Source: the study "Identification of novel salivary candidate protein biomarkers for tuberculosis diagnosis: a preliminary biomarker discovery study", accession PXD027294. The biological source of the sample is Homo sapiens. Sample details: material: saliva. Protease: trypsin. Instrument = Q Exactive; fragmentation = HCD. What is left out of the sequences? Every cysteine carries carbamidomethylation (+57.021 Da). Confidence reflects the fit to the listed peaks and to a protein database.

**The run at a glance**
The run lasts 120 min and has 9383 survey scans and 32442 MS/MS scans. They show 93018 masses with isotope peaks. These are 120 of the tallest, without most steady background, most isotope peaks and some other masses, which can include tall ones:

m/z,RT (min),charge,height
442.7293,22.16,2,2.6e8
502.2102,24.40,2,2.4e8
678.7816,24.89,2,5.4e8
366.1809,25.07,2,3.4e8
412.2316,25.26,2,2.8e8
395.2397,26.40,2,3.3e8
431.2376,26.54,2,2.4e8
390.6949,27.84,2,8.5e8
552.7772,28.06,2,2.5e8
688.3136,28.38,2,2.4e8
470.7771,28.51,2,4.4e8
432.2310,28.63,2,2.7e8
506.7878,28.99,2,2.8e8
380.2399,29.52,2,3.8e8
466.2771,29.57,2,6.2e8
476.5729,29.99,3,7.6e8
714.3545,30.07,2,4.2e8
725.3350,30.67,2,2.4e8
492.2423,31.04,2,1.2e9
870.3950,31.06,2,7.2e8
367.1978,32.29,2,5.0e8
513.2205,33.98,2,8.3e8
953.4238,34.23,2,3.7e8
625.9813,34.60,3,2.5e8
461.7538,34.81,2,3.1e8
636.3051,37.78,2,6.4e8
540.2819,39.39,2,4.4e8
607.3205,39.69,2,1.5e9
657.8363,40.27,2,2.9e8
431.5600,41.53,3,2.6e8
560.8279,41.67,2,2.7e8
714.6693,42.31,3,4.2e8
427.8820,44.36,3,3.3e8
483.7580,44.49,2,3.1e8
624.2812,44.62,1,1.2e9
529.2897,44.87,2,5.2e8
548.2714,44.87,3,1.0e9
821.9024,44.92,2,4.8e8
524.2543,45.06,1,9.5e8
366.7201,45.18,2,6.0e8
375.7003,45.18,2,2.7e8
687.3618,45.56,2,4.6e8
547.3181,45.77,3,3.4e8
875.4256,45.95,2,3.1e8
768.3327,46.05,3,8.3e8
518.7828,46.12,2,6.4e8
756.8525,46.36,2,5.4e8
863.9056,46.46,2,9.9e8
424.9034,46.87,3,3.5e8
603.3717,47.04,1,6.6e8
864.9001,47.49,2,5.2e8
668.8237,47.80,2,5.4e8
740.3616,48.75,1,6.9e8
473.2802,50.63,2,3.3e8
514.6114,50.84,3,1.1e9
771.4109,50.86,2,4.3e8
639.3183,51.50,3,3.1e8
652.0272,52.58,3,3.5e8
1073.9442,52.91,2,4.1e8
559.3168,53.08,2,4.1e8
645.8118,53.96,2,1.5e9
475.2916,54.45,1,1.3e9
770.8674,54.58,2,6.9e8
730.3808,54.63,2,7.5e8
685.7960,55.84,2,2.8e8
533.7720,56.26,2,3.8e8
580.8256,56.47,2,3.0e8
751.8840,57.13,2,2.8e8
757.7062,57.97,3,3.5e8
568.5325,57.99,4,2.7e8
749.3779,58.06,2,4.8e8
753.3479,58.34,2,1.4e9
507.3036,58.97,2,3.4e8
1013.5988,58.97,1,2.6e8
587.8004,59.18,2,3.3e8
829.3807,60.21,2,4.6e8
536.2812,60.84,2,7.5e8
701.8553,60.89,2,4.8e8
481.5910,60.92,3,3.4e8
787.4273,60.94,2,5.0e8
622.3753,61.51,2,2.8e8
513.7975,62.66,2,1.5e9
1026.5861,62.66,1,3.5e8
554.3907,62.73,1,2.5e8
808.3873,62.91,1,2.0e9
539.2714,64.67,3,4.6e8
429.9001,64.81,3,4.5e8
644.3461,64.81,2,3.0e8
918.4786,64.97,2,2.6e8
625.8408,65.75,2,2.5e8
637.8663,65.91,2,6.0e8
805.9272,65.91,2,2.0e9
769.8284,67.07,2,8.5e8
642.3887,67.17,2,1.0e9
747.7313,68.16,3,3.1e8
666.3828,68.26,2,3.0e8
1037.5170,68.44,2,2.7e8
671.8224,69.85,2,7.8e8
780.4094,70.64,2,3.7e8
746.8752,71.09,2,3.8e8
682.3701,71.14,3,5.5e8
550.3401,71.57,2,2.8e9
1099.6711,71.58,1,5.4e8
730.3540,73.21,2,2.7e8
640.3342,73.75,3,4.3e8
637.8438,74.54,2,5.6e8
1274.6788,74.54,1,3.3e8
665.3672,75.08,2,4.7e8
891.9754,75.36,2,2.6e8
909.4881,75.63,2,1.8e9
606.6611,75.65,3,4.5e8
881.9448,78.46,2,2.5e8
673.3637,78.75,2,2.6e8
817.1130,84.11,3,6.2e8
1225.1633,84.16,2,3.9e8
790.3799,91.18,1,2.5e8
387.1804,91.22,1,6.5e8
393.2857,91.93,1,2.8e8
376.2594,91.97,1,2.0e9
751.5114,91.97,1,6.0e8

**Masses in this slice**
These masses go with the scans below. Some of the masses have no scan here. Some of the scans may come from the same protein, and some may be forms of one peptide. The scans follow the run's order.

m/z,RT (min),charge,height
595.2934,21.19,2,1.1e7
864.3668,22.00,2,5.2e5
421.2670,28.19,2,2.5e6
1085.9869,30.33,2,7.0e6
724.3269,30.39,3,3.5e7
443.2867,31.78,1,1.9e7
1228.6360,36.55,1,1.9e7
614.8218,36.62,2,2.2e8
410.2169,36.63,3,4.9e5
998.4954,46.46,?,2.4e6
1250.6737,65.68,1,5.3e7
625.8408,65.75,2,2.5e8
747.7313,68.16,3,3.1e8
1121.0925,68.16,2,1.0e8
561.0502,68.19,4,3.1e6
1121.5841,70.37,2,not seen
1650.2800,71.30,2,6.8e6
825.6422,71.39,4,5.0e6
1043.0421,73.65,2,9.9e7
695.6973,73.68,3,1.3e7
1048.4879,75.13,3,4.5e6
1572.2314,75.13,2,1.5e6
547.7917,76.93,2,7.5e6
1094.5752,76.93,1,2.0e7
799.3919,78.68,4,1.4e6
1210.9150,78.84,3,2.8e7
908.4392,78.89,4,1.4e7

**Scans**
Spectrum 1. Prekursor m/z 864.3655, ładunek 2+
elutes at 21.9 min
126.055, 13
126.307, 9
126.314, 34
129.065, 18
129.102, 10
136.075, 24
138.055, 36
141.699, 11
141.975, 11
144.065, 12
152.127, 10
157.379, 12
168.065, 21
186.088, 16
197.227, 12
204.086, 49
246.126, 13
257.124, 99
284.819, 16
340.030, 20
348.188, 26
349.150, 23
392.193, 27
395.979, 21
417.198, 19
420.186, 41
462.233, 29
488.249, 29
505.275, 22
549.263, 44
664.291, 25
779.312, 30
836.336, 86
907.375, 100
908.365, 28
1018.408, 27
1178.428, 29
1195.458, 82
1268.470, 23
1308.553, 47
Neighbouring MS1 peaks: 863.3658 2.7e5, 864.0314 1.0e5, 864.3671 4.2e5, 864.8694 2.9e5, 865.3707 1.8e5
Rank 1: AGQYLCQAGDDSNSNK
Certainty: 0.99
Ion assignments:
126.055, 13 [?]
126.307, 9 [?]
126.314, 34 [?]
129.065, 18 [b2]
129.102, 10 [y1-H2O]
136.075, 24 [Y immonium]
138.055, 36 [?]
141.699, 11 [?]
141.975, 11 [?]
144.065, 12 [?]
152.127, 10 [?]
157.379, 12 [?]
168.065, 21 [?]
186.088, 16 [internal-GQ]
197.227, 12 [?]
204.086, 49 [?]
246.126, 13 [?]
257.124, 99 [b3]
284.819, 16 [?]
340.030, 20 [?]
348.188, 26 [y3]
349.150, 23 [internal-GQY]
392.193, 27 [a4]
395.979, 21 [?]
417.198, 19 [?]
420.186, 41 [b4]
462.233, 29 [y4]
488.249, 29 [?]
505.275, 22 [?]
549.263, 44 [y5]
664.291, 25 [y6]
779.312, 30 [y7]
836.336, 86 [y8]
907.375, 100 [y9]
908.365, 28 [?]
1018.408, 27 [y10-NH3]
1178.428, 29 [y11-NH3]
1195.458, 82 [y11]
1268.470, 23 [?]
1308.553, 47 [y12]

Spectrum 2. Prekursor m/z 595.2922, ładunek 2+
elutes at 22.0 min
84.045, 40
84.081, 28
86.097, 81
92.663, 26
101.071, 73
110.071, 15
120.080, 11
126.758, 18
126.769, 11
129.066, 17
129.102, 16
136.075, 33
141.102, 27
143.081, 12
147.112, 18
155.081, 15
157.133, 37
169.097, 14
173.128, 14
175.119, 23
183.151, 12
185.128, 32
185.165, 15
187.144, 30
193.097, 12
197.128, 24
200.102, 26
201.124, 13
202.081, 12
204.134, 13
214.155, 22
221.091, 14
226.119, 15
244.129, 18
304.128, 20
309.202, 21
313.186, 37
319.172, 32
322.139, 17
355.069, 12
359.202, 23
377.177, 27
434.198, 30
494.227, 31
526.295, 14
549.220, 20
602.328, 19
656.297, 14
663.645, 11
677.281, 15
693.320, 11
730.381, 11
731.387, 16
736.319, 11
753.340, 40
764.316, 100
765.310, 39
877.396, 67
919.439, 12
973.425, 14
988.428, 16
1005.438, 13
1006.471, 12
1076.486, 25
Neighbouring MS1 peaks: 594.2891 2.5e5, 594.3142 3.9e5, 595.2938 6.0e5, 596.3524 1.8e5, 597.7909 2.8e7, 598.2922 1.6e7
Rank 1: IAQLSQDDSGR
Certainty: 0.99
Ion assignments:
84.045, 40 [Q-NH3 immonium]
84.081, 28 [?]
86.097, 81 [L/I immonium]
92.663, 26 [?]
101.071, 73 [Q immonium]
110.071, 15 [?]
120.080, 11 [?]
126.758, 18 [?]
126.769, 11 [?]
129.066, 17 [?]
129.102, 16 [?]
136.075, 33 [?]
141.102, 27 [?]
143.081, 12 [?]
147.112, 18 [?]
155.081, 15 [?]
157.133, 37 [a2]
169.097, 14 [?]
173.128, 14 [?]
175.119, 23 [y1]
183.151, 12 [?]
185.128, 32 [b2]
185.165, 15 [?]
187.144, 30 [?]
193.097, 12 [?]
197.128, 24 [?]
200.102, 26 [?]
201.124, 13 [?]
202.081, 12 [?]
204.134, 13 [?]
214.155, 22 [?]
221.091, 14 [?]
226.119, 15 [?]
244.129, 18 [?]
304.128, 20 [?]
309.202, 21 [?]
313.186, 37 [b3]
319.172, 32 [y3]
322.139, 17 [?]
355.069, 12 [?]
359.202, 23 [?]
377.177, 27 [?]
434.198, 30 [y4]
494.227, 31 [y9-H2O++]
526.295, 14 [?]
549.220, 20 [y5]
602.328, 19 [?]
656.297, 14 [?]
663.645, 11 [?]
677.281, 15 [y6]
693.320, 11 [?]
730.381, 11 [?]
731.387, 16 [?]
736.319, 11 [?]
753.340, 40 [?]
764.316, 100 [y7]
765.310, 39 [?]
877.396, 67 [y8]
919.439, 12 [?]
973.425, 14 [?]
988.428, 16 [y9-NH3]
1005.438, 13 [?]
1006.471, 12 [?]
1076.486, 25 [y10]

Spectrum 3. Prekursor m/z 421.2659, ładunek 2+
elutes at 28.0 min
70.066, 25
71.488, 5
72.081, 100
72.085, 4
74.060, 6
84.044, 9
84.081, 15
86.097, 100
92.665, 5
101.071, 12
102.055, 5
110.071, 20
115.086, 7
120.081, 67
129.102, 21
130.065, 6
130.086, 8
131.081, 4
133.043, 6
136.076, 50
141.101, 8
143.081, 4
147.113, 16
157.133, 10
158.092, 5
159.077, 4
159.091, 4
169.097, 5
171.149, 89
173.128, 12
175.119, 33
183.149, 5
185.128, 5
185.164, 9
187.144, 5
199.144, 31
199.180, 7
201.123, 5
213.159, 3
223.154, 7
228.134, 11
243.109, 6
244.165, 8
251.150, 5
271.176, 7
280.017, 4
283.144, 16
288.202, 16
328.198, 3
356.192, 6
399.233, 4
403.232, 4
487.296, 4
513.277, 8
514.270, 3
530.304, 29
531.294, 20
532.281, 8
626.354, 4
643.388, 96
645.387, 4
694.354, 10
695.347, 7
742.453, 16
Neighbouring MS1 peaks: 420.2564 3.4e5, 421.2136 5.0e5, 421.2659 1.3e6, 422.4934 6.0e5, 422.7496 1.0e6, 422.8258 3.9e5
Rank 1: VVINQLR
Certainty: 0.99
Ion assignments:
70.066, 25 [?]
71.488, 5 [?]
72.081, 100 [V immonium]
72.085, 4 [?]
74.060, 6 [?]
84.044, 9 [Q-NH3 immonium]
84.081, 15 [?]
86.097, 100 [L/I immonium]
92.665, 5 [?]
101.071, 12 [Q immonium]
102.055, 5 [?]
110.071, 20 [?]
115.086, 7 [?]
120.081, 67 [?]
129.102, 21 [?]
130.065, 6 [?]
130.086, 8 [?]
131.081, 4 [?]
133.043, 6 [?]
136.076, 50 [?]
141.101, 8 [?]
143.081, 4 [?]
147.113, 16 [?]
157.133, 10 [?]
158.092, 5 [y1-NH3]
159.077, 4 [?]
159.091, 4 [?]
169.097, 5 [?]
171.149, 89 [a2]
173.128, 12 [?]
175.119, 33 [y1]
183.149, 5 [?]
185.128, 5 [?]
185.164, 9 [internal-VI-CO]
187.144, 5 [?]
199.144, 31 [b2]
199.180, 7 [?]
201.123, 5 [?]
213.159, 3 [internal-VI]
223.154, 7 [?]
228.134, 11 [internal-IN]
243.109, 6 [internal-NQ]
244.165, 8 [?]
251.150, 5 [?]
271.176, 7 [y2-NH3]
280.017, 4 [?]
283.144, 16 [?]
288.202, 16 [y2]
328.198, 3 [?]
356.192, 6 [internal-INQ]
399.233, 4 [y3-NH3]
403.232, 4 [?]
487.296, 4 [?]
513.277, 8 [y4-NH3]
514.270, 3 [?]
530.304, 29 [y4]
531.294, 20 [?]
532.281, 8 [?]
626.354, 4 [?]
643.388, 96 [y5]
645.387, 4 [?]
694.354, 10 [?]
695.347, 7 [?]
742.453, 16 [y6]

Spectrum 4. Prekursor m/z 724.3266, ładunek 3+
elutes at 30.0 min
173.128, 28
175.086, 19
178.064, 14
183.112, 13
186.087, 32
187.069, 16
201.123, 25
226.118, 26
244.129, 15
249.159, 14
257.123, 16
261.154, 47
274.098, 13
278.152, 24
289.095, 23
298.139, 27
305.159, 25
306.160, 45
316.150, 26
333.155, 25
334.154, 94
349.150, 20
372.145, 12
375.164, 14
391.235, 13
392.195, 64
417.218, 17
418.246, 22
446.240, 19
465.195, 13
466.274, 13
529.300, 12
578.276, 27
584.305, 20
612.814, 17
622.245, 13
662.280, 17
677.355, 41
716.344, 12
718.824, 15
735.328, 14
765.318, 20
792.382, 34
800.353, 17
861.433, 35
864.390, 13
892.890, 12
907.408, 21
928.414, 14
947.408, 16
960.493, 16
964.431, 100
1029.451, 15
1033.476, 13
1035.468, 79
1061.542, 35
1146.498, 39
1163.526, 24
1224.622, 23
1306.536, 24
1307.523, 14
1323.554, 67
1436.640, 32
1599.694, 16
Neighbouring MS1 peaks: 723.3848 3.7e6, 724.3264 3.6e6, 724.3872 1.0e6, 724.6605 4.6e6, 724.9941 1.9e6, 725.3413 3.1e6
Rank 1: LSDAGQYLCQAGDDSNSNKK
Certainty: 0.95
Ion assignments:
173.128, 28 [a2]
175.086, 19 [?]
178.064, 14 [?]
183.112, 13 [b2-H2O]
186.087, 32 [internal-GQ]
187.069, 16 [internal-DA]
201.123, 25 [b2]
226.118, 26 [?]
244.129, 15 [?]
249.159, 14 [?]
257.123, 16 [internal-AGQ]
261.154, 47 [?]
274.098, 13 [?]
278.152, 24 [?]
289.095, 23 [internal-CQ]
298.139, 27 [b3-H2O]
305.159, 25 [?]
306.160, 45 [?]
316.150, 26 [b3]
333.155, 25 [?]
334.154, 94 [?]
349.150, 20 [internal-GQY]
372.145, 12 [?]
375.164, 14 [?]
391.235, 13 [?]
392.195, 64 [?]
417.218, 17 [?]
418.246, 22 [?]
446.240, 19 [?]
465.195, 13 [?]
466.274, 13 [?]
529.300, 12 [?]
578.276, 27 [?]
584.305, 20 [?]
612.814, 17 [?]
622.245, 13 [?]
662.280, 17 [y12++]
677.355, 41 [y6]
716.344, 12 [?]
718.824, 15 [y13++]
735.328, 14 [b7]
765.318, 20 [?]
792.382, 34 [y7]
800.353, 17 [y14++]
861.433, 35 [?]
864.390, 13 [y15++]
892.890, 12 [y16++]
907.408, 21 [y8]
928.414, 14 [y17++]
947.408, 16 [y9-NH3]
960.493, 16 [?]
964.431, 100 [y9]
1029.451, 15 [y19++]
1033.476, 13 [?]
1035.468, 79 [y10]
1061.542, 35 [?]
1146.498, 39 [y11-NH3]
1163.526, 24 [y11]
1224.622, 23 [?]
1306.536, 24 [y12-NH3]
1307.523, 14 [?]
1323.554, 67 [y12]
1436.640, 32 [y13]
1599.694, 16 [y14]

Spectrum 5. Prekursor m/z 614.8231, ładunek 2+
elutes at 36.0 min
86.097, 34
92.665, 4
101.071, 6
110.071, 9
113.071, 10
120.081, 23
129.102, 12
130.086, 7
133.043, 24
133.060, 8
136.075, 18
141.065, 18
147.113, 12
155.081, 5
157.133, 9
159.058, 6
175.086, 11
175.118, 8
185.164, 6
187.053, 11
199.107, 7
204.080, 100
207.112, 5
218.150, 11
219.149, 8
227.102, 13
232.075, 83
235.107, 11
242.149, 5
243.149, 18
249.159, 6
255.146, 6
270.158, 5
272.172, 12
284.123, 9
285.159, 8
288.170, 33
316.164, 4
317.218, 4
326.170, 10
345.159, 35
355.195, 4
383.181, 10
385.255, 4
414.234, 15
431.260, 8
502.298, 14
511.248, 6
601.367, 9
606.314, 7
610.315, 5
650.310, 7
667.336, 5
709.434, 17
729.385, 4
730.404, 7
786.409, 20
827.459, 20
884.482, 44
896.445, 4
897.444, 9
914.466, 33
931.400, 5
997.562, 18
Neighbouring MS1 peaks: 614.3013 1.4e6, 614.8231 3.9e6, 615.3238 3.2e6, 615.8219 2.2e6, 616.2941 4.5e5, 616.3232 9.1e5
Rank 1: CALGPEVANVAK
Certainty: 0.99
Ion assignments:
86.097, 34 [L/I immonium]
92.665, 4 [?]
101.071, 6 [?]
110.071, 9 [?]
113.071, 10 [?]
120.081, 23 [?]
129.102, 12 [y1-H2O]
130.086, 7 [y1-NH3]
133.043, 24 [a1]
133.060, 8 [?]
136.075, 18 [?]
141.065, 18 [?]
147.113, 12 [y1]
155.081, 5 [internal-GP]
157.133, 9 [?]
159.058, 6 [?]
175.086, 11 [?]
175.118, 8 [?]
185.164, 6 [?]
187.053, 11 [?]
199.107, 7 [internal-PE-CO]
204.080, 100 [a2]
207.112, 5 [?]
218.150, 11 [y2]
219.149, 8 [?]
227.102, 13 [internal-PE]
232.075, 83 [b2]
235.107, 11 [?]
242.149, 5 [internal-ALG]
243.149, 18 [?]
249.159, 6 [?]
255.146, 6 [?]
270.158, 5 [?]
272.172, 12 [?]
284.123, 9 [internal-GPE]
285.159, 8 [?]
288.170, 33 [?]
316.164, 4 [?]
317.218, 4 [y3]
326.170, 10 [internal-PEV]
345.159, 35 [b3]
355.195, 4 [?]
383.181, 10 [?]
385.255, 4 [?]
414.234, 15 [y8++]
431.260, 8 [y4]
502.298, 14 [y5]
511.248, 6 [internal-PEVAN]
601.367, 9 [y6]
606.314, 7 [?]
610.315, 5 [internal-PEVANV]
650.310, 7 [?]
667.336, 5 [?]
709.434, 17 [?]
729.385, 4 [?]
730.404, 7 [y7]
786.409, 20 [?]
827.459, 20 [y8]
884.482, 44 [y9]
896.445, 4 [?]
897.444, 9 [?]
914.466, 33 [?]
931.400, 5 [?]
997.562, 18 [y10]

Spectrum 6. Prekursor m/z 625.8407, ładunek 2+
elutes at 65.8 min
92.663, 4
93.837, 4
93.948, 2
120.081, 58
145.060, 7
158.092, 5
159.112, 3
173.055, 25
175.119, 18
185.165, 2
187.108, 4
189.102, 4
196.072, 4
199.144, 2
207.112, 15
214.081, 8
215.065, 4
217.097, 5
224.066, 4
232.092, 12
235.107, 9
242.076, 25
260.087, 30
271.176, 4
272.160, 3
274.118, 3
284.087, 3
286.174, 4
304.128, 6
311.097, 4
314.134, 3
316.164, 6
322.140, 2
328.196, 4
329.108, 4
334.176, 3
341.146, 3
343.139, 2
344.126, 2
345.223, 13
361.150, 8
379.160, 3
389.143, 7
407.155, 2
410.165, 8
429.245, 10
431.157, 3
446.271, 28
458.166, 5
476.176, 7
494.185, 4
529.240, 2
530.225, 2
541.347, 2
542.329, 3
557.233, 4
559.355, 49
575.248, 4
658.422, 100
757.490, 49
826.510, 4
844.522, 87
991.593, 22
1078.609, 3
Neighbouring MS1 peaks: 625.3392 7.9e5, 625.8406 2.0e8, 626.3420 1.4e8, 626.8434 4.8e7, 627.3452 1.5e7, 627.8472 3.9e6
Rank 1: DGSFSVVITGLR
Certainty: 0.99
Ion assignments:
92.663, 4 [?]
93.837, 4 [?]
93.948, 2 [?]
120.081, 58 [F immonium]
145.060, 7 [a2]
158.092, 5 [y1-NH3]
159.112, 3 [internal-SV-CO]
173.055, 25 [b2]
175.119, 18 [y1]
185.165, 2 [?]
187.108, 4 [internal-SV]
189.102, 4 [?]
196.072, 4 [?]
199.144, 2 [internal-VV]
207.112, 15 [internal-SF-CO]
214.081, 8 [?]
215.065, 4 [?]
217.097, 5 [internal-SF-H2O]
224.066, 4 [?]
232.092, 12 [a3]
235.107, 9 [internal-SF]
242.076, 25 [b3-H2O]
260.087, 30 [b3]
271.176, 4 [y2-NH3]
272.160, 3 [internal-ITG]
274.118, 3 [?]
284.087, 3 [?]
286.174, 4 [internal-SVV]
304.128, 6 [internal-SFS-H2O]
311.097, 4 [?]
314.134, 3 [?]
316.164, 6 [internal-FSV-H2O]
322.140, 2 [internal-SFS]
328.196, 4 [y3-NH3]
329.108, 4 [?]
334.176, 3 [internal-FSV]
341.146, 3 [?]
343.139, 2 [?]
344.126, 2 [?]
345.223, 13 [y3]
361.150, 8 [?]
379.160, 3 [a4]
389.143, 7 [b4-H2O]
407.155, 2 [b4]
410.165, 8 [?]
429.245, 10 [y4-NH3]
431.157, 3 [?]
446.271, 28 [y4]
458.166, 5 [?]
476.176, 7 [b5-H2O]
494.185, 4 [b5]
529.240, 2 [?]
530.225, 2 [?]
541.347, 2 [y5-H2O]
542.329, 3 [y5-NH3]
557.233, 4 [?]
559.355, 49 [y5]
575.248, 4 [b6-H2O]
658.422, 100 [y6]
757.490, 49 [y7]
826.510, 4 [y8-H2O]
844.522, 87 [y8]
991.593, 22 [y9]
1078.609, 3 [?]

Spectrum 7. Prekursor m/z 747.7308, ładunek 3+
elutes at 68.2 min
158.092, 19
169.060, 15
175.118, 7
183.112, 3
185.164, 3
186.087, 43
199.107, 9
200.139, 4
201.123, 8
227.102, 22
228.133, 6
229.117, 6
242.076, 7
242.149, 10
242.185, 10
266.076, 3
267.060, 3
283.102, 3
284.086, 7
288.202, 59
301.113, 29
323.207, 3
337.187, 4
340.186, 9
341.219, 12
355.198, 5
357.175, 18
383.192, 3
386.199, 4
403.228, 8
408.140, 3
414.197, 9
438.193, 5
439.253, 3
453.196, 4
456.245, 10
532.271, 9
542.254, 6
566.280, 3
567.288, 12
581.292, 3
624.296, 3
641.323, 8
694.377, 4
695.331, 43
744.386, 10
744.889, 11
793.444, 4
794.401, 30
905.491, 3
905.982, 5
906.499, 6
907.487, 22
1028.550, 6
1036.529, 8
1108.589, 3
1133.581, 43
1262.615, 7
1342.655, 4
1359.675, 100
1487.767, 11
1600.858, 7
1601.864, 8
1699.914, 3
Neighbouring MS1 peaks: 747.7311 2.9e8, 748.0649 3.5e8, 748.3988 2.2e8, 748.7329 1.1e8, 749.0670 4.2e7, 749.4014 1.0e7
Rank 1: NADLQVLKPEPELVYEDLR
Certainty: 0.99
Ion assignments:
158.092, 19 [a2]
169.060, 15 [b2-NH3]
175.118, 7 [y1]
183.112, 3 [?]
185.164, 3 [?]
186.087, 43 [b2]
199.107, 9 [internal-PE-CO]
200.139, 4 [internal-QV-CO]
201.123, 8 [internal-DL-CO]
227.102, 22 [internal-PE]
228.133, 6 [internal-QV]
229.117, 6 [internal-DL]
242.076, 7 [?]
242.149, 10 [internal-LQ]
242.185, 10 [internal-LK]
266.076, 3 [?]
267.060, 3 [?]
283.102, 3 [b3-H2O]
284.086, 7 [b3-NH3]
288.202, 59 [y2]
301.113, 29 [b3]
323.207, 3 [?]
337.187, 4 [internal-KPE-H2O]
340.186, 9 [internal-PEL]
341.219, 12 [internal-LQV]
355.198, 5 [internal-KPE]
357.175, 18 [internal-DLQ]
383.192, 3 [?]
386.199, 4 [y3-NH3]
403.228, 8 [y3]
408.140, 3 [internal-YED]
414.197, 9 [b4]
438.193, 5 [?]
439.253, 3 [internal-PELV]
453.196, 4 [internal-PEPE]
456.245, 10 [internal-DLQV]
532.271, 9 [y4]
542.254, 6 [b5]
566.280, 3 [internal-PEPEL]
567.288, 12 [y9++]
581.292, 3 [?]
624.296, 3 [b6-NH3]
641.323, 8 [b6]
694.377, 4 [?]
695.331, 43 [y5]
744.386, 10 [y12++]
744.889, 11 [y12++ 13C]
793.444, 4 [?]
794.401, 30 [y6]
905.491, 3 [y15-H2O++]
905.982, 5 [y15-NH3++]
906.499, 6 [?]
907.487, 22 [y7]
1028.550, 6 [y17++]
1036.529, 8 [y8]
1108.589, 3 [b10]
1133.581, 43 [y9]
1262.615, 7 [y10]
1342.655, 4 [y11-NH3]
1359.675, 100 [y11]
1487.767, 11 [y12]
1600.858, 7 [y13]
1601.864, 8 [y13 13C]
1699.914, 3 [y14]

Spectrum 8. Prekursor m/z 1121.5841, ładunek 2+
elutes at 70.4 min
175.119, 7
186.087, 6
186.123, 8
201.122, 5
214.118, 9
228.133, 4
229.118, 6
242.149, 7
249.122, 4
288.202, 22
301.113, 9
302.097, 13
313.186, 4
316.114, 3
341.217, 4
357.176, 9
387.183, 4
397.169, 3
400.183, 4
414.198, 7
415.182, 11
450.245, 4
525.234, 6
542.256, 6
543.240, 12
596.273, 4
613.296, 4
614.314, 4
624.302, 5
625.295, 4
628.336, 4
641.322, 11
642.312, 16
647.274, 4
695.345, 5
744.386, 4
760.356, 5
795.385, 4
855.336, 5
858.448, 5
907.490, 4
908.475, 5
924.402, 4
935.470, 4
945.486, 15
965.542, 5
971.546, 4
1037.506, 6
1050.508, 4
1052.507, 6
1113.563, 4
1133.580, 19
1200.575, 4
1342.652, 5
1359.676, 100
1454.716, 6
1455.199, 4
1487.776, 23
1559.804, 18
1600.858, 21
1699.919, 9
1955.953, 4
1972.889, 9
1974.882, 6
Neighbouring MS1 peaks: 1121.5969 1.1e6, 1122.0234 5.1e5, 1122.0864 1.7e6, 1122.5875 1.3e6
Relative to scan 7, this peptide measures about 0.98 Da heavier. Recurring here: scan 7's y5, y7, y9, y11, y12, y12++, y13 and y14. Shifted by that mass: scan 7's b5 to 543.240, b6 to 642.312.
Rank 1: NADLQ(deam)VLKPEPELVYEDLR
Certainty: 0.70
Other contenders: N(deam)ADLQVLKPEPELVYEDLR 0.20; NADLQVLKPEPELVYEDLR picked at isotope +1 0.10
Ion assignments (top candidate):
175.119, 7 [y1]
186.087, 6 [b2]
186.123, 8 [?]
201.122, 5 [internal-DL-CO]
214.118, 9 [?]
228.133, 4 [?]
229.118, 6 [internal-DL]
242.149, 7 [?]
249.122, 4 [?]
288.202, 22 [y2]
301.113, 9 [b3]
302.097, 13 [?]
313.186, 4 [?]
316.114, 3 [?]
341.217, 4 [?]
357.176, 9 [?]
387.183, 4 [?]
397.169, 3 [b4-NH3]
400.183, 4 [?]
414.198, 7 [b4]
415.182, 11 [?]
450.245, 4 [?]
525.234, 6 [b5-H2O]
542.256, 6 [?]
543.240, 12 [b5]
596.273, 4 [?]
613.296, 4 [?]
614.314, 4 [a6]
624.302, 5 [b6-H2O]
625.295, 4 [?]
628.336, 4 [?]
641.322, 11 [?]
642.312, 16 [b6]
647.274, 4 [?]
695.345, 5 [y5]
744.386, 4 [y12++]
760.356, 5 [?]
795.385, 4 [?]
855.336, 5 [?]
858.448, 5 [?]
907.490, 4 [y7]
908.475, 5 [?]
924.402, 4 [?]
935.470, 4 [?]
945.486, 15 [?]
965.542, 5 [?]
971.546, 4 [?]
1037.506, 6 [?]
1050.508, 4 [?]
1052.507, 6 [?]
1113.563, 4 [?]
1133.580, 19 [y9]
1200.575, 4 [?]
1342.652, 5 [y11-NH3]
1359.676, 100 [y11]
1454.716, 6 [?]
1455.199, 4 [?]
1487.776, 23 [y12]
1559.804, 18 [?]
1600.858, 21 [y13]
1699.919, 9 [y14]
1955.953, 4 [?]
1972.889, 9 [?]
1974.882, 6 [?]

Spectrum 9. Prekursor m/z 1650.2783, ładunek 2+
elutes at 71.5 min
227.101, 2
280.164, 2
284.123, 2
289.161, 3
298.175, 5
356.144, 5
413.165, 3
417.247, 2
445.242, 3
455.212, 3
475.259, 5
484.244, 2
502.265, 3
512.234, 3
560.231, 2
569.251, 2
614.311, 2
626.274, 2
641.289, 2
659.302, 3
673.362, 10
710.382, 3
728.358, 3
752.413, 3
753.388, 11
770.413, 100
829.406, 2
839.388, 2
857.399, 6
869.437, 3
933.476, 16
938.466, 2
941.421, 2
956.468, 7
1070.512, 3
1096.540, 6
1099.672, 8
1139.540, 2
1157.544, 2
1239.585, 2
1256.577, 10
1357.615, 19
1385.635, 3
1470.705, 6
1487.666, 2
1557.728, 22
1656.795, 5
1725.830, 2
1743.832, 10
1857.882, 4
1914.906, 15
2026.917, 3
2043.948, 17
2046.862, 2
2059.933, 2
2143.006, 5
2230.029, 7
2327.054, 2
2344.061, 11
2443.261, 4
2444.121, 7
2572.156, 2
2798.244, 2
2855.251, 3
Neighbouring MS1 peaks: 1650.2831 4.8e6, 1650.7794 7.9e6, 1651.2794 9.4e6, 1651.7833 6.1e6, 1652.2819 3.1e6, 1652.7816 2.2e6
Rank 1: SPIFGPEEVNSVEGNSVSITCYYPPTSVNR
Certainty: 0.99
Ion assignments:
227.101, 2 [internal-PE]
280.164, 2 [b3-H2O]
284.123, 2 [internal-GPE]
289.161, 3 [y2]
298.175, 5 [b3]
356.144, 5 [internal-PEE]
413.165, 3 [internal-GPEE]
417.247, 2 [a4]
445.242, 3 [b4]
455.212, 3 [internal-PEEV]
475.259, 5 [y4]
484.244, 2 [?]
502.265, 3 [b5]
512.234, 3 [?]
560.231, 2 [?]
569.251, 2 [internal-PEEVN]
614.311, 2 [?]
626.274, 2 [?]
641.289, 2 [?]
659.302, 3 [?]
673.362, 10 [y6]
710.382, 3 [?]
728.358, 3 [b7]
752.413, 3 [?]
753.388, 11 [y7-NH3]
770.413, 100 [y7]
829.406, 2 [a8]
839.388, 2 [b8-H2O]
857.399, 6 [b8]
869.437, 3 [?]
933.476, 16 [y8]
938.466, 2 [b9-H2O]
941.421, 2 [?]
956.468, 7 [b9]
1070.512, 3 [b10]
1096.540, 6 [y9]
1099.672, 8 [?]
1139.540, 2 [b11-H2O]
1157.544, 2 [b11]
1239.585, 2 [b12-NH3]
1256.577, 10 [y10]
1357.615, 19 [y11]
1385.635, 3 [?]
1470.705, 6 [y12]
1487.666, 2 [?]
1557.728, 22 [y13]
1656.795, 5 [y14]
1725.830, 2 [?]
1743.832, 10 [y15]
1857.882, 4 [y16]
1914.906, 15 [y17]
2026.917, 3 [y18-NH3]
2043.948, 17 [?]
2046.862, 2 [?]
2059.933, 2 [?]
2143.006, 5 [y19]
2230.029, 7 [y20]
2327.054, 2 [y21-NH3]
2344.061, 11 [y21]
2443.261, 4 [?]
2444.121, 7 [?]
2572.156, 2 [?]
2798.244, 2 [?]
2855.251, 3 [?]

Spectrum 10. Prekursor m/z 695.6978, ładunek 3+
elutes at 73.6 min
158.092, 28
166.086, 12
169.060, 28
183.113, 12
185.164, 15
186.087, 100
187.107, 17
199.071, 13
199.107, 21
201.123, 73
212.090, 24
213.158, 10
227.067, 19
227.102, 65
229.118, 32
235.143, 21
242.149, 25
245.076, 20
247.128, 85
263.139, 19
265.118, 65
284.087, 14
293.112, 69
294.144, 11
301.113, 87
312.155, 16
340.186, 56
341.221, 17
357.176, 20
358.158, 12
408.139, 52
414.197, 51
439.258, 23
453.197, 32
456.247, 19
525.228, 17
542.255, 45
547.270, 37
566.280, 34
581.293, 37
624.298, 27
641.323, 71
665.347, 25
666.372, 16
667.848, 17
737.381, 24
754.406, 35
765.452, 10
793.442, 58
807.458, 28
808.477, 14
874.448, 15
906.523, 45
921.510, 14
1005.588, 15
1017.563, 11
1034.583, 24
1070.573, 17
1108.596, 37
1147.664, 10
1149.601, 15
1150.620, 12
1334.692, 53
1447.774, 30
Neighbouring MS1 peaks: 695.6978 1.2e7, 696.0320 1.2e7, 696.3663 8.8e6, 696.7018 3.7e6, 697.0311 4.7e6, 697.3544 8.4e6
Compared with scan 7, the neutral mass is about 156.10 Da lighter. Shared peaks include scan 7's b2, b3, b4, b5, b6 and b10. Moved by the same mass: scan 7's y3 to 247.128 (y2 here).
Rank 1: NADLQVLKPEPELVYEDL
Certainty: 0.99
Ion assignments:
158.092, 28 [a2]
166.086, 12 [?]
169.060, 28 [b2-NH3]
183.113, 12 [?]
185.164, 15 [internal-VL-CO]
186.087, 100 [b2]
187.107, 17 [?]
199.071, 13 [?]
199.107, 21 [internal-PE-CO]
201.123, 73 [?]
212.090, 24 [?]
213.158, 10 [internal-VL]
227.067, 19 [internal-ED-H2O]
227.102, 65 [internal-PE]
229.118, 32 [y2-H2O]
235.143, 21 [internal-VY-CO]
242.149, 25 [internal-LQ]
245.076, 20 [internal-ED]
247.128, 85 [y2]
263.139, 19 [internal-VY]
265.118, 65 [internal-YE-CO]
284.087, 14 [b3-NH3]
293.112, 69 [internal-YE]
294.144, 11 [?]
301.113, 87 [b3]
312.155, 16 [?]
340.186, 56 [internal-PEL]
341.221, 17 [?]
357.176, 20 [internal-DLQ]
358.158, 12 [y3-H2O]
408.139, 52 [internal-YED]
414.197, 51 [b4]
439.258, 23 [?]
453.197, 32 [internal-PEPE]
456.247, 19 [internal-DLQV]
525.228, 17 [b5-NH3]
542.255, 45 [b5]
547.270, 37 [?]
566.280, 34 [internal-PEPEL]
581.293, 37 [?]
624.298, 27 [b6-NH3]
641.323, 71 [b6]
665.347, 25 [internal-PEPELV]
666.372, 16 [?]
667.848, 17 [b12++]
737.381, 24 [b7-NH3]
754.406, 35 [b7]
765.452, 10 [?]
793.442, 58 [?]
807.458, 28 [?]
808.477, 14 [?]
874.448, 15 [?]
906.523, 45 [?]
921.510, 14 [?]
1005.588, 15 [?]
1017.563, 11 [?]
1034.583, 24 [?]
1070.573, 17 [?]
1108.596, 37 [b10]
1147.664, 10 [?]
1149.601, 15 [?]
1150.620, 12 [?]
1334.692, 53 [b12]
1447.774, 30 [b13]

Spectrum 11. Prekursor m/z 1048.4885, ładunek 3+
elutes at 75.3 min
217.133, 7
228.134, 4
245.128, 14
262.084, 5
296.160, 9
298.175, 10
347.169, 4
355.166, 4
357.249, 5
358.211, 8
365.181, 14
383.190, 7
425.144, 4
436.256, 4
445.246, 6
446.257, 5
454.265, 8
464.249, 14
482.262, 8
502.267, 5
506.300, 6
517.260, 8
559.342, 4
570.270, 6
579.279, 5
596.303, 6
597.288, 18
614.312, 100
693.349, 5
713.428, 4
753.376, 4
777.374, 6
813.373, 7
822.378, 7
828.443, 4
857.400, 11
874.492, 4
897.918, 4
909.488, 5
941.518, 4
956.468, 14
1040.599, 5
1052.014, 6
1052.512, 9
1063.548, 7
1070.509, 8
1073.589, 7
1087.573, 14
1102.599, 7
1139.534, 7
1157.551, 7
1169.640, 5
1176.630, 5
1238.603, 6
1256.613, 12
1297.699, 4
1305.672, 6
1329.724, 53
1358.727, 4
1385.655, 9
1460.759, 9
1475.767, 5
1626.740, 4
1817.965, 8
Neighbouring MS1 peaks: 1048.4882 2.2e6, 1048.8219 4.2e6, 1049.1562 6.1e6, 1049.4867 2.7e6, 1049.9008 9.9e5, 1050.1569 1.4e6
Relative to scan 9, this peptide measures about 156.10 Da lighter. Shared peaks include scan 9's b3, b4, b5, b8, b9, b10 and b11. Shifted by that mass: scan 9's y6 to 517.260 (y5 here), y7 to 614.312 (y6 here), y8 to 777.374 (y7 here).
Rank 1: SPIFGPEEVNSVEGNSVSITCYYPPTSVN
Certainty: 0.90
Ion assignments:
217.133, 7 [?]
228.134, 4 [?]
245.128, 14 [?]
262.084, 5 [internal-TC]
296.160, 9 [internal-PPT]
298.175, 10 [b3]
347.169, 4 [?]
355.166, 4 [?]
357.249, 5 [?]
358.211, 8 [internal-PIF]
365.181, 14 [?]
383.190, 7 [internal-PPTS]
425.144, 4 [internal-TCY]
436.256, 4 [?]
445.246, 6 [b4]
446.257, 5 [?]
454.265, 8 [?]
464.249, 14 [?]
482.262, 8 [internal-PPTSV]
502.267, 5 [b5]
506.300, 6 [?]
517.260, 8 [y5]
559.342, 4 [?]
570.270, 6 [?]
579.279, 5 [?]
596.303, 6 [y6-H2O]
597.288, 18 [y6-NH3]
614.312, 100 [y6]
693.349, 5 [?]
713.428, 4 [?]
753.376, 4 [?]
777.374, 6 [y7]
813.373, 7 [?]
822.378, 7 [?]
828.443, 4 [?]
857.400, 11 [b8]
874.492, 4 [?]
897.918, 4 [?]
909.488, 5 [?]
941.518, 4 [?]
956.468, 14 [b9]
1040.599, 5 [?]
1052.014, 6 [?]
1052.512, 9 [b10-H2O]
1063.548, 7 [?]
1070.509, 8 [b10]
1073.589, 7 [?]
1087.573, 14 [?]
1102.599, 7 [?]
1139.534, 7 [b11-H2O]
1157.551, 7 [b11]
1169.640, 5 [?]
1176.630, 5 [?]
1238.603, 6 [b12-H2O]
1256.613, 12 [b12]
1297.699, 4 [?]
1305.672, 6 [?]
1329.724, 53 [?]
1358.727, 4 [?]
1385.655, 9 [b13]
1460.759, 9 [?]
1475.767, 5 [?]
1626.740, 4 [b16-NH3]
1817.965, 8 [?]

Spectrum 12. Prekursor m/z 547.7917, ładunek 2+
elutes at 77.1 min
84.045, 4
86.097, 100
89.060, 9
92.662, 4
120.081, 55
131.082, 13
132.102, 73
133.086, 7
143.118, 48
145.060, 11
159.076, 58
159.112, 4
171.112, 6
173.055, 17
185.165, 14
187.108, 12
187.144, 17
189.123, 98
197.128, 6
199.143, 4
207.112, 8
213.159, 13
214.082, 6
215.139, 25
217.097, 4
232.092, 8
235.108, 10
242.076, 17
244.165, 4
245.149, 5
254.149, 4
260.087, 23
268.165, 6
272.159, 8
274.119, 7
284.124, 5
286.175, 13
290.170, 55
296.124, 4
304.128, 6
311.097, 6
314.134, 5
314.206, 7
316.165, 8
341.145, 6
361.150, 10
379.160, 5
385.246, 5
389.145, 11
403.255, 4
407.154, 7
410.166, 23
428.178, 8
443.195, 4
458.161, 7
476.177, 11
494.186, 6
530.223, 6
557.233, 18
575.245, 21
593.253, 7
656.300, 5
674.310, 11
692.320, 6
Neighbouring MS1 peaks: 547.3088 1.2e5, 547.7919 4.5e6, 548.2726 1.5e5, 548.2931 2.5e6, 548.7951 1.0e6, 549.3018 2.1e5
Compared with scan 6, the neutral mass is about 156.10 Da lighter. Shared peaks include that scan's b2, b3, b4 and b5. Moved by the same mass: scan 6's y3 to 189.123 (y2 here), y4 to 290.170 (y3 here), y5 to 403.255 (y4 here).
Rank 1: DGSFSVVITGL
Certainty: 0.99
Ion assignments:
84.045, 4 [?]
86.097, 100 [L/I immonium]
89.060, 9 [?]
92.662, 4 [?]
120.081, 55 [F immonium]
131.082, 13 [internal-TG-CO]
132.102, 73 [y1]
133.086, 7 [?]
143.118, 48 [?]
145.060, 11 [a2]
159.076, 58 [internal-TG]
159.112, 4 [internal-SV-CO]
171.112, 6 [y2-H2O]
173.055, 17 [b2]
185.165, 14 [internal-VI-CO]
187.108, 12 [internal-SV]
187.144, 17 [internal-IT-CO]
189.123, 98 [y2]
197.128, 6 [internal-IT-H2O]
199.143, 4 [internal-VV]
207.112, 8 [internal-SF-CO]
213.159, 13 [internal-VI]
214.082, 6 [?]
215.139, 25 [internal-IT]
217.097, 4 [internal-SF-H2O]
232.092, 8 [a3]
235.108, 10 [internal-SF]
242.076, 17 [b3-H2O]
244.165, 4 [?]
245.149, 5 [?]
254.149, 4 [?]
260.087, 23 [b3]
268.165, 6 [internal-SVV-H2O]
272.159, 8 [y3-H2O]
274.119, 7 [?]
284.124, 5 [?]
286.175, 13 [internal-SVV]
290.170, 55 [y3]
296.124, 4 [?]
304.128, 6 [?]
311.097, 6 [?]
314.134, 5 [?]
314.206, 7 [internal-VIT]
316.165, 8 [?]
341.145, 6 [?]
361.150, 10 [?]
379.160, 5 [a4]
385.246, 5 [y4-H2O]
389.145, 11 [b4-H2O]
403.255, 4 [y4]
407.154, 7 [b4]
410.166, 23 [?]
428.178, 8 [?]
443.195, 4 [?]
458.161, 7 [?]
476.177, 11 [b5-H2O]
494.186, 6 [b5]
530.223, 6 [?]
557.233, 18 [?]
575.245, 21 [b6-H2O]
593.253, 7 [b6]
656.300, 5 [?]
674.310, 11 [b7-H2O]
692.320, 6 [b7]

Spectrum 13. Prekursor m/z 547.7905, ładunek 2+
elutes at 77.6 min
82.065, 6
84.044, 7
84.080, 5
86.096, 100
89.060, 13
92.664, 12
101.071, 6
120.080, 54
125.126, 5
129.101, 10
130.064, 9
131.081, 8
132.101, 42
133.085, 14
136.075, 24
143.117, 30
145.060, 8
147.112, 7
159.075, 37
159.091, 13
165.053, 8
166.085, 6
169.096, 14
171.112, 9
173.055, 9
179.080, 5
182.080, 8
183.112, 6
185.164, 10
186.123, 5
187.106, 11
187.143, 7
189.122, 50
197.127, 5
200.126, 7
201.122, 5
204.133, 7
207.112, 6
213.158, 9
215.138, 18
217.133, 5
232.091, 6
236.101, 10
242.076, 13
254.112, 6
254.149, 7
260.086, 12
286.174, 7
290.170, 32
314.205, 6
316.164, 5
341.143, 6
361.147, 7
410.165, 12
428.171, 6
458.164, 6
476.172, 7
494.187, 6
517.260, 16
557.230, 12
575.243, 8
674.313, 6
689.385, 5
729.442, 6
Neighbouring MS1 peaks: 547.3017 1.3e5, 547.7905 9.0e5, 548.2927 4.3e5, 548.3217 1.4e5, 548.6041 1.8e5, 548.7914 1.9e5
The same precursor as scan 12. Recurring here: that scan's b2, b3, b5, y1, y2 and y3.
Rank 1: DGSFSVVITGL
Certainty: 0.99
Ion assignments:
82.065, 6 [?]
84.044, 7 [?]
84.080, 5 [?]
86.096, 100 [L/I immonium]
89.060, 13 [?]
92.664, 12 [?]
101.071, 6 [?]
120.080, 54 [F immonium]
125.126, 5 [?]
129.101, 10 [?]
130.064, 9 [?]
131.081, 8 [internal-TG-CO]
132.101, 42 [y1]
133.085, 14 [?]
136.075, 24 [?]
143.117, 30 [?]
145.060, 8 [a2]
147.112, 7 [?]
159.075, 37 [internal-TG]
159.091, 13 [?]
165.053, 8 [?]
166.085, 6 [?]
169.096, 14 [internal-SV-H2O]
171.112, 9 [y2-H2O]
173.055, 9 [b2]
179.080, 5 [?]
182.080, 8 [?]
183.112, 6 [?]
185.164, 10 [internal-VI-CO]
186.123, 5 [?]
187.106, 11 [internal-SV]
187.143, 7 [internal-IT-CO]
189.122, 50 [y2]
197.127, 5 [internal-IT-H2O]
200.126, 7 [?]
201.122, 5 [?]
204.133, 7 [?]
207.112, 6 [?]
213.158, 9 [internal-VI]
215.138, 18 [internal-IT]
217.133, 5 [?]
232.091, 6 [a3]
236.101, 10 [?]
242.076, 13 [b3-H2O]
254.112, 6 [?]
254.149, 7 [?]
260.086, 12 [b3]
286.174, 7 [internal-SVV]
290.170, 32 [y3]
314.205, 6 [internal-VIT]
316.164, 5 [?]
341.143, 6 [?]
361.147, 7 [?]
410.165, 12 [?]
428.171, 6 [?]
458.164, 6 [?]
476.172, 7 [b5-H2O]
494.187, 6 [b5]
517.260, 16 [?]
557.230, 12 [?]
575.243, 8 [b6-H2O]
674.313, 6 [b7-H2O]
689.385, 5 [?]
729.442, 6 [?]

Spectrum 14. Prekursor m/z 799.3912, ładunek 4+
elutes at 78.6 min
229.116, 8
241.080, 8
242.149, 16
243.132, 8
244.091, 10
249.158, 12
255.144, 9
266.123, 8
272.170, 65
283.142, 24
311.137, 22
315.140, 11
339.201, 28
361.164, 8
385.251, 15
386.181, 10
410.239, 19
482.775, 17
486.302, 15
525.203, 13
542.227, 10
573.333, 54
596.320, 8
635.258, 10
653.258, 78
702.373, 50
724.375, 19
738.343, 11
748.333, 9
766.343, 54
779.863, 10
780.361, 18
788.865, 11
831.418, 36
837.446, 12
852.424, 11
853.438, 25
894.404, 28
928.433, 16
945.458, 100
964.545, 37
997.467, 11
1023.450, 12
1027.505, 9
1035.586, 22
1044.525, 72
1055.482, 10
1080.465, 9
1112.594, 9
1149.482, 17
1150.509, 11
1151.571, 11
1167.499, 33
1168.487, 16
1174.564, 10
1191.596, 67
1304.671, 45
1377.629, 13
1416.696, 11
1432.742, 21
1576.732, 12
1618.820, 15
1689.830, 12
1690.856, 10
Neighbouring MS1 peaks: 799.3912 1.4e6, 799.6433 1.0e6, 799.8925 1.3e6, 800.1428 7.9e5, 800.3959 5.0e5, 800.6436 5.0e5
Rank 1: GAHSDGQLQEGSPIQAWQLFVNEESTIPR
Certainty: 0.99
Ion assignments:
229.116, 8 [?]
241.080, 8 [?]
242.149, 16 [internal-QL]
243.132, 8 [?]
244.091, 10 [internal-NE]
249.158, 12 [?]
255.144, 9 [y2-NH3]
266.123, 8 [b3]
272.170, 65 [y2]
283.142, 24 [?]
311.137, 22 [?]
315.140, 11 [?]
339.201, 28 [internal-PIQ]
361.164, 8 [?]
385.251, 15 [y3]
386.181, 10 [internal-QAW]
410.239, 19 [internal-PIQA]
482.775, 17 [?]
486.302, 15 [y4]
525.203, 13 [b6]
542.227, 10 [?]
573.333, 54 [y5]
596.320, 8 [internal-PIQAW]
635.258, 10 [b7-H2O]
653.258, 78 [b7]
702.373, 50 [y6]
724.375, 19 [internal-PIQAWQ]
738.343, 11 [?]
748.333, 9 [b8-H2O]
766.343, 54 [b8]
779.863, 10 [b16-H2O++]
780.361, 18 [b16-NH3++]
788.865, 11 [b16++]
831.418, 36 [y7]
837.446, 12 [?]
852.424, 11 [?]
853.438, 25 [?]
894.404, 28 [b9]
928.433, 16 [y8-NH3]
945.458, 100 [y8]
964.545, 37 [?]
997.467, 11 [?]
1023.450, 12 [b10]
1027.505, 9 [y9-NH3]
1035.586, 22 [?]
1044.525, 72 [y9]
1055.482, 10 [?]
1080.465, 9 [b11]
1112.594, 9 [?]
1149.482, 17 [b12-H2O]
1150.509, 11 [?]
1151.571, 11 [?]
1167.499, 33 [b12]
1168.487, 16 [?]
1174.564, 10 [y10-NH3]
1191.596, 67 [y10]
1304.671, 45 [y11]
1377.629, 13 [b14]
1416.696, 11 [?]
1432.742, 21 [y12]
1576.732, 12 [b16]
1618.820, 15 [y13]
1689.830, 12 [y14]
1690.856, 10 [?]

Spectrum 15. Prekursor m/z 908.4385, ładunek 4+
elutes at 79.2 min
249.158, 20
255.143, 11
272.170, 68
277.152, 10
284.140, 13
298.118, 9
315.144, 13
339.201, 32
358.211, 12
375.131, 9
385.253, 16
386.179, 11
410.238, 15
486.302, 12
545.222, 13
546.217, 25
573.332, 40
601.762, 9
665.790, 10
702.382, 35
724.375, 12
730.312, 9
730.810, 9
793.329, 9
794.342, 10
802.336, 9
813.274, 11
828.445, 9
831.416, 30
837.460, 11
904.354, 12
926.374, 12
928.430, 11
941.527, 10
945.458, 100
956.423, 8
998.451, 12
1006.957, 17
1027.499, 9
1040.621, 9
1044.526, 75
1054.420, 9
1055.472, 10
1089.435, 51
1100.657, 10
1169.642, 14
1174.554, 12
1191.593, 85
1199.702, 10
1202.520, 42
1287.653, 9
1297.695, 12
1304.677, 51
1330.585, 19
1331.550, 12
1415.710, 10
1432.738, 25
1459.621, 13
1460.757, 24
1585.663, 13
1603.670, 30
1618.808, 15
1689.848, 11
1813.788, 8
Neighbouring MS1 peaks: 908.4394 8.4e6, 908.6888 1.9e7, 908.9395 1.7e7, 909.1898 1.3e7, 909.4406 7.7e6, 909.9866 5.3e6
Against scan 14, the neutral mass is about 436.19 Da heavier. Shared peaks include that scan's y7, y8, y9, y10, y11, y12, y13 and y14. Moved by the same mass: that scan's b7 to 1089.435 (b10 here), b8 to 1202.520 (b11 here), b9 to 1330.585 (b12 here), b10 to 1459.621 (b13 here), b12 to 1603.670 (b15 here).
Rank 1: YLCGAHSDGQLQEGSPIQAWQLFVNEESTIPR
Certainty: 0.99
Ion assignments:
249.158, 20 [a2]
255.143, 11 [y2-NH3]
272.170, 68 [y2]
277.152, 10 [b2]
284.140, 13 [?]
298.118, 9 [?]
315.144, 13 [internal-WQ]
339.201, 32 [internal-PIQ]
358.211, 12 [?]
375.131, 9 [?]
385.253, 16 [y3]
386.179, 11 [internal-QAW]
410.238, 15 [internal-PIQA]
486.302, 12 [y4]
545.222, 13 [b10++]
546.217, 25 [?]
573.332, 40 [y5]
601.762, 9 [b11++]
665.790, 10 [b12++]
702.382, 35 [y6]
724.375, 12 [internal-PIQAWQ]
730.312, 9 [b13++]
730.810, 9 [b13++ 13C]
793.329, 9 [b15-H2O++]
794.342, 10 [?]
802.336, 9 [b15++]
813.274, 11 [?]
828.445, 9 [?]
831.416, 30 [y7]
837.460, 11 [?]
904.354, 12 [b8]
926.374, 12 [?]
928.430, 11 [y8-NH3]
941.527, 10 [?]
945.458, 100 [y8]
956.423, 8 [?]
998.451, 12 [b19-NH3++]
1006.957, 17 [b19++]
1027.499, 9 [y9-NH3]
1040.621, 9 [?]
1044.526, 75 [y9]
1054.420, 9 [?]
1055.472, 10 [?]
1089.435, 51 [b10]
1100.657, 10 [?]
1169.642, 14 [?]
1174.554, 12 [y10-NH3]
1191.593, 85 [y10]
1199.702, 10 [?]
1202.520, 42 [b11]
1287.653, 9 [y11-NH3]
1297.695, 12 [?]
1304.677, 51 [y11]
1330.585, 19 [b12]
1331.550, 12 [?]
1415.710, 10 [y12-NH3]
1432.738, 25 [y12]
1459.621, 13 [b13]
1460.757, 24 [?]
1585.663, 13 [b15-H2O]
1603.670, 30 [b15]
1618.808, 15 [y13]
1689.848, 11 [y14]
1813.788, 8 [b17]

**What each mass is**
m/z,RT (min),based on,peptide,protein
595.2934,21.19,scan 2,IAQLSQDDSGR,PIGR
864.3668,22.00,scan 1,AGQYLCQAGDDSNSNK,PIGR
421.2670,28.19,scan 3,VVINQLR,PIGR (or a close relative)
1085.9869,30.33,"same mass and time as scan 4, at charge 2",LSDAGQYLCQAGDDSNSNKK,PIGR
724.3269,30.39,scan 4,LSDAGQYLCQAGDDSNSNKK,PIGR
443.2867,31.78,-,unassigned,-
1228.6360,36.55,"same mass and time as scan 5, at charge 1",CALGPEVANVAK,PIGR
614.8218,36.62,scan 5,CALGPEVANVAK,PIGR
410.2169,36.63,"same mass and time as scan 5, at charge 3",CALGPEVANVAK,PIGR
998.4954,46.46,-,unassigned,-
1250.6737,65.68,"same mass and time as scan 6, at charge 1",DGSFSVVITGLR,PIGR
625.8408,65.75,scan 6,DGSFSVVITGLR,PIGR
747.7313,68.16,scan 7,NADLQVLKPEPELVYEDLR,PIGR
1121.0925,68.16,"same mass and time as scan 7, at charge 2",NADLQVLKPEPELVYEDLR,PIGR
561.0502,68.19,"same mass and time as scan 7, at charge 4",NADLQVLKPEPELVYEDLR,PIGR
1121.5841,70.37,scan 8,NADLQ(deam)VLKPEPELVYEDLR (modification uncertain),PIGR
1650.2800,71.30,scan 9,SPIFGPEEVNSVEGNSVSITCYYPPTSVNR,PIGR
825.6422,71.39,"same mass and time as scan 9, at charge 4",SPIFGPEEVNSVEGNSVSITCYYPPTSVNR,PIGR
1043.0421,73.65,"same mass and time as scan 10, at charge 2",NADLQVLKPEPELVYEDL,PIGR
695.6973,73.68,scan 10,NADLQVLKPEPELVYEDL,PIGR
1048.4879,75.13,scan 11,SPIFGPEEVNSVEGNSVSITCYYPPTSVN,PIGR
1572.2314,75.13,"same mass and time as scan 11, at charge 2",SPIFGPEEVNSVEGNSVSITCYYPPTSVN,PIGR
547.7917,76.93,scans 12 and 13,DGSFSVVITGL,PIGR
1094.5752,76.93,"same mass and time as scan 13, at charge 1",DGSFSVVITGL,PIGR
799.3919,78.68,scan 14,GAHSDGQLQEGSPIQAWQLFVNEESTIPR,PIGR
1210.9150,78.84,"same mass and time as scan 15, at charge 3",YLCGAHSDGQLQEGSPIQAWQLFVNEESTIPR,PIGR
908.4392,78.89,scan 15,YLCGAHSDGQLQEGSPIQAWQLFVNEESTIPR,PIGR

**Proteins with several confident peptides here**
- Scans 1, 2, 3, 4, 5, 6, 7, 8, 9, 10, 11, 12, 13, 14 and 15: 13 peptides of Polymeric immunoglobulin receptor (PIGR, P01833). These scans cover residues 20-49, 97-107, 205-250, 257-268, 305-316 and 323-354 of its 764 residues. 1 of the peptides could also come from a close relative.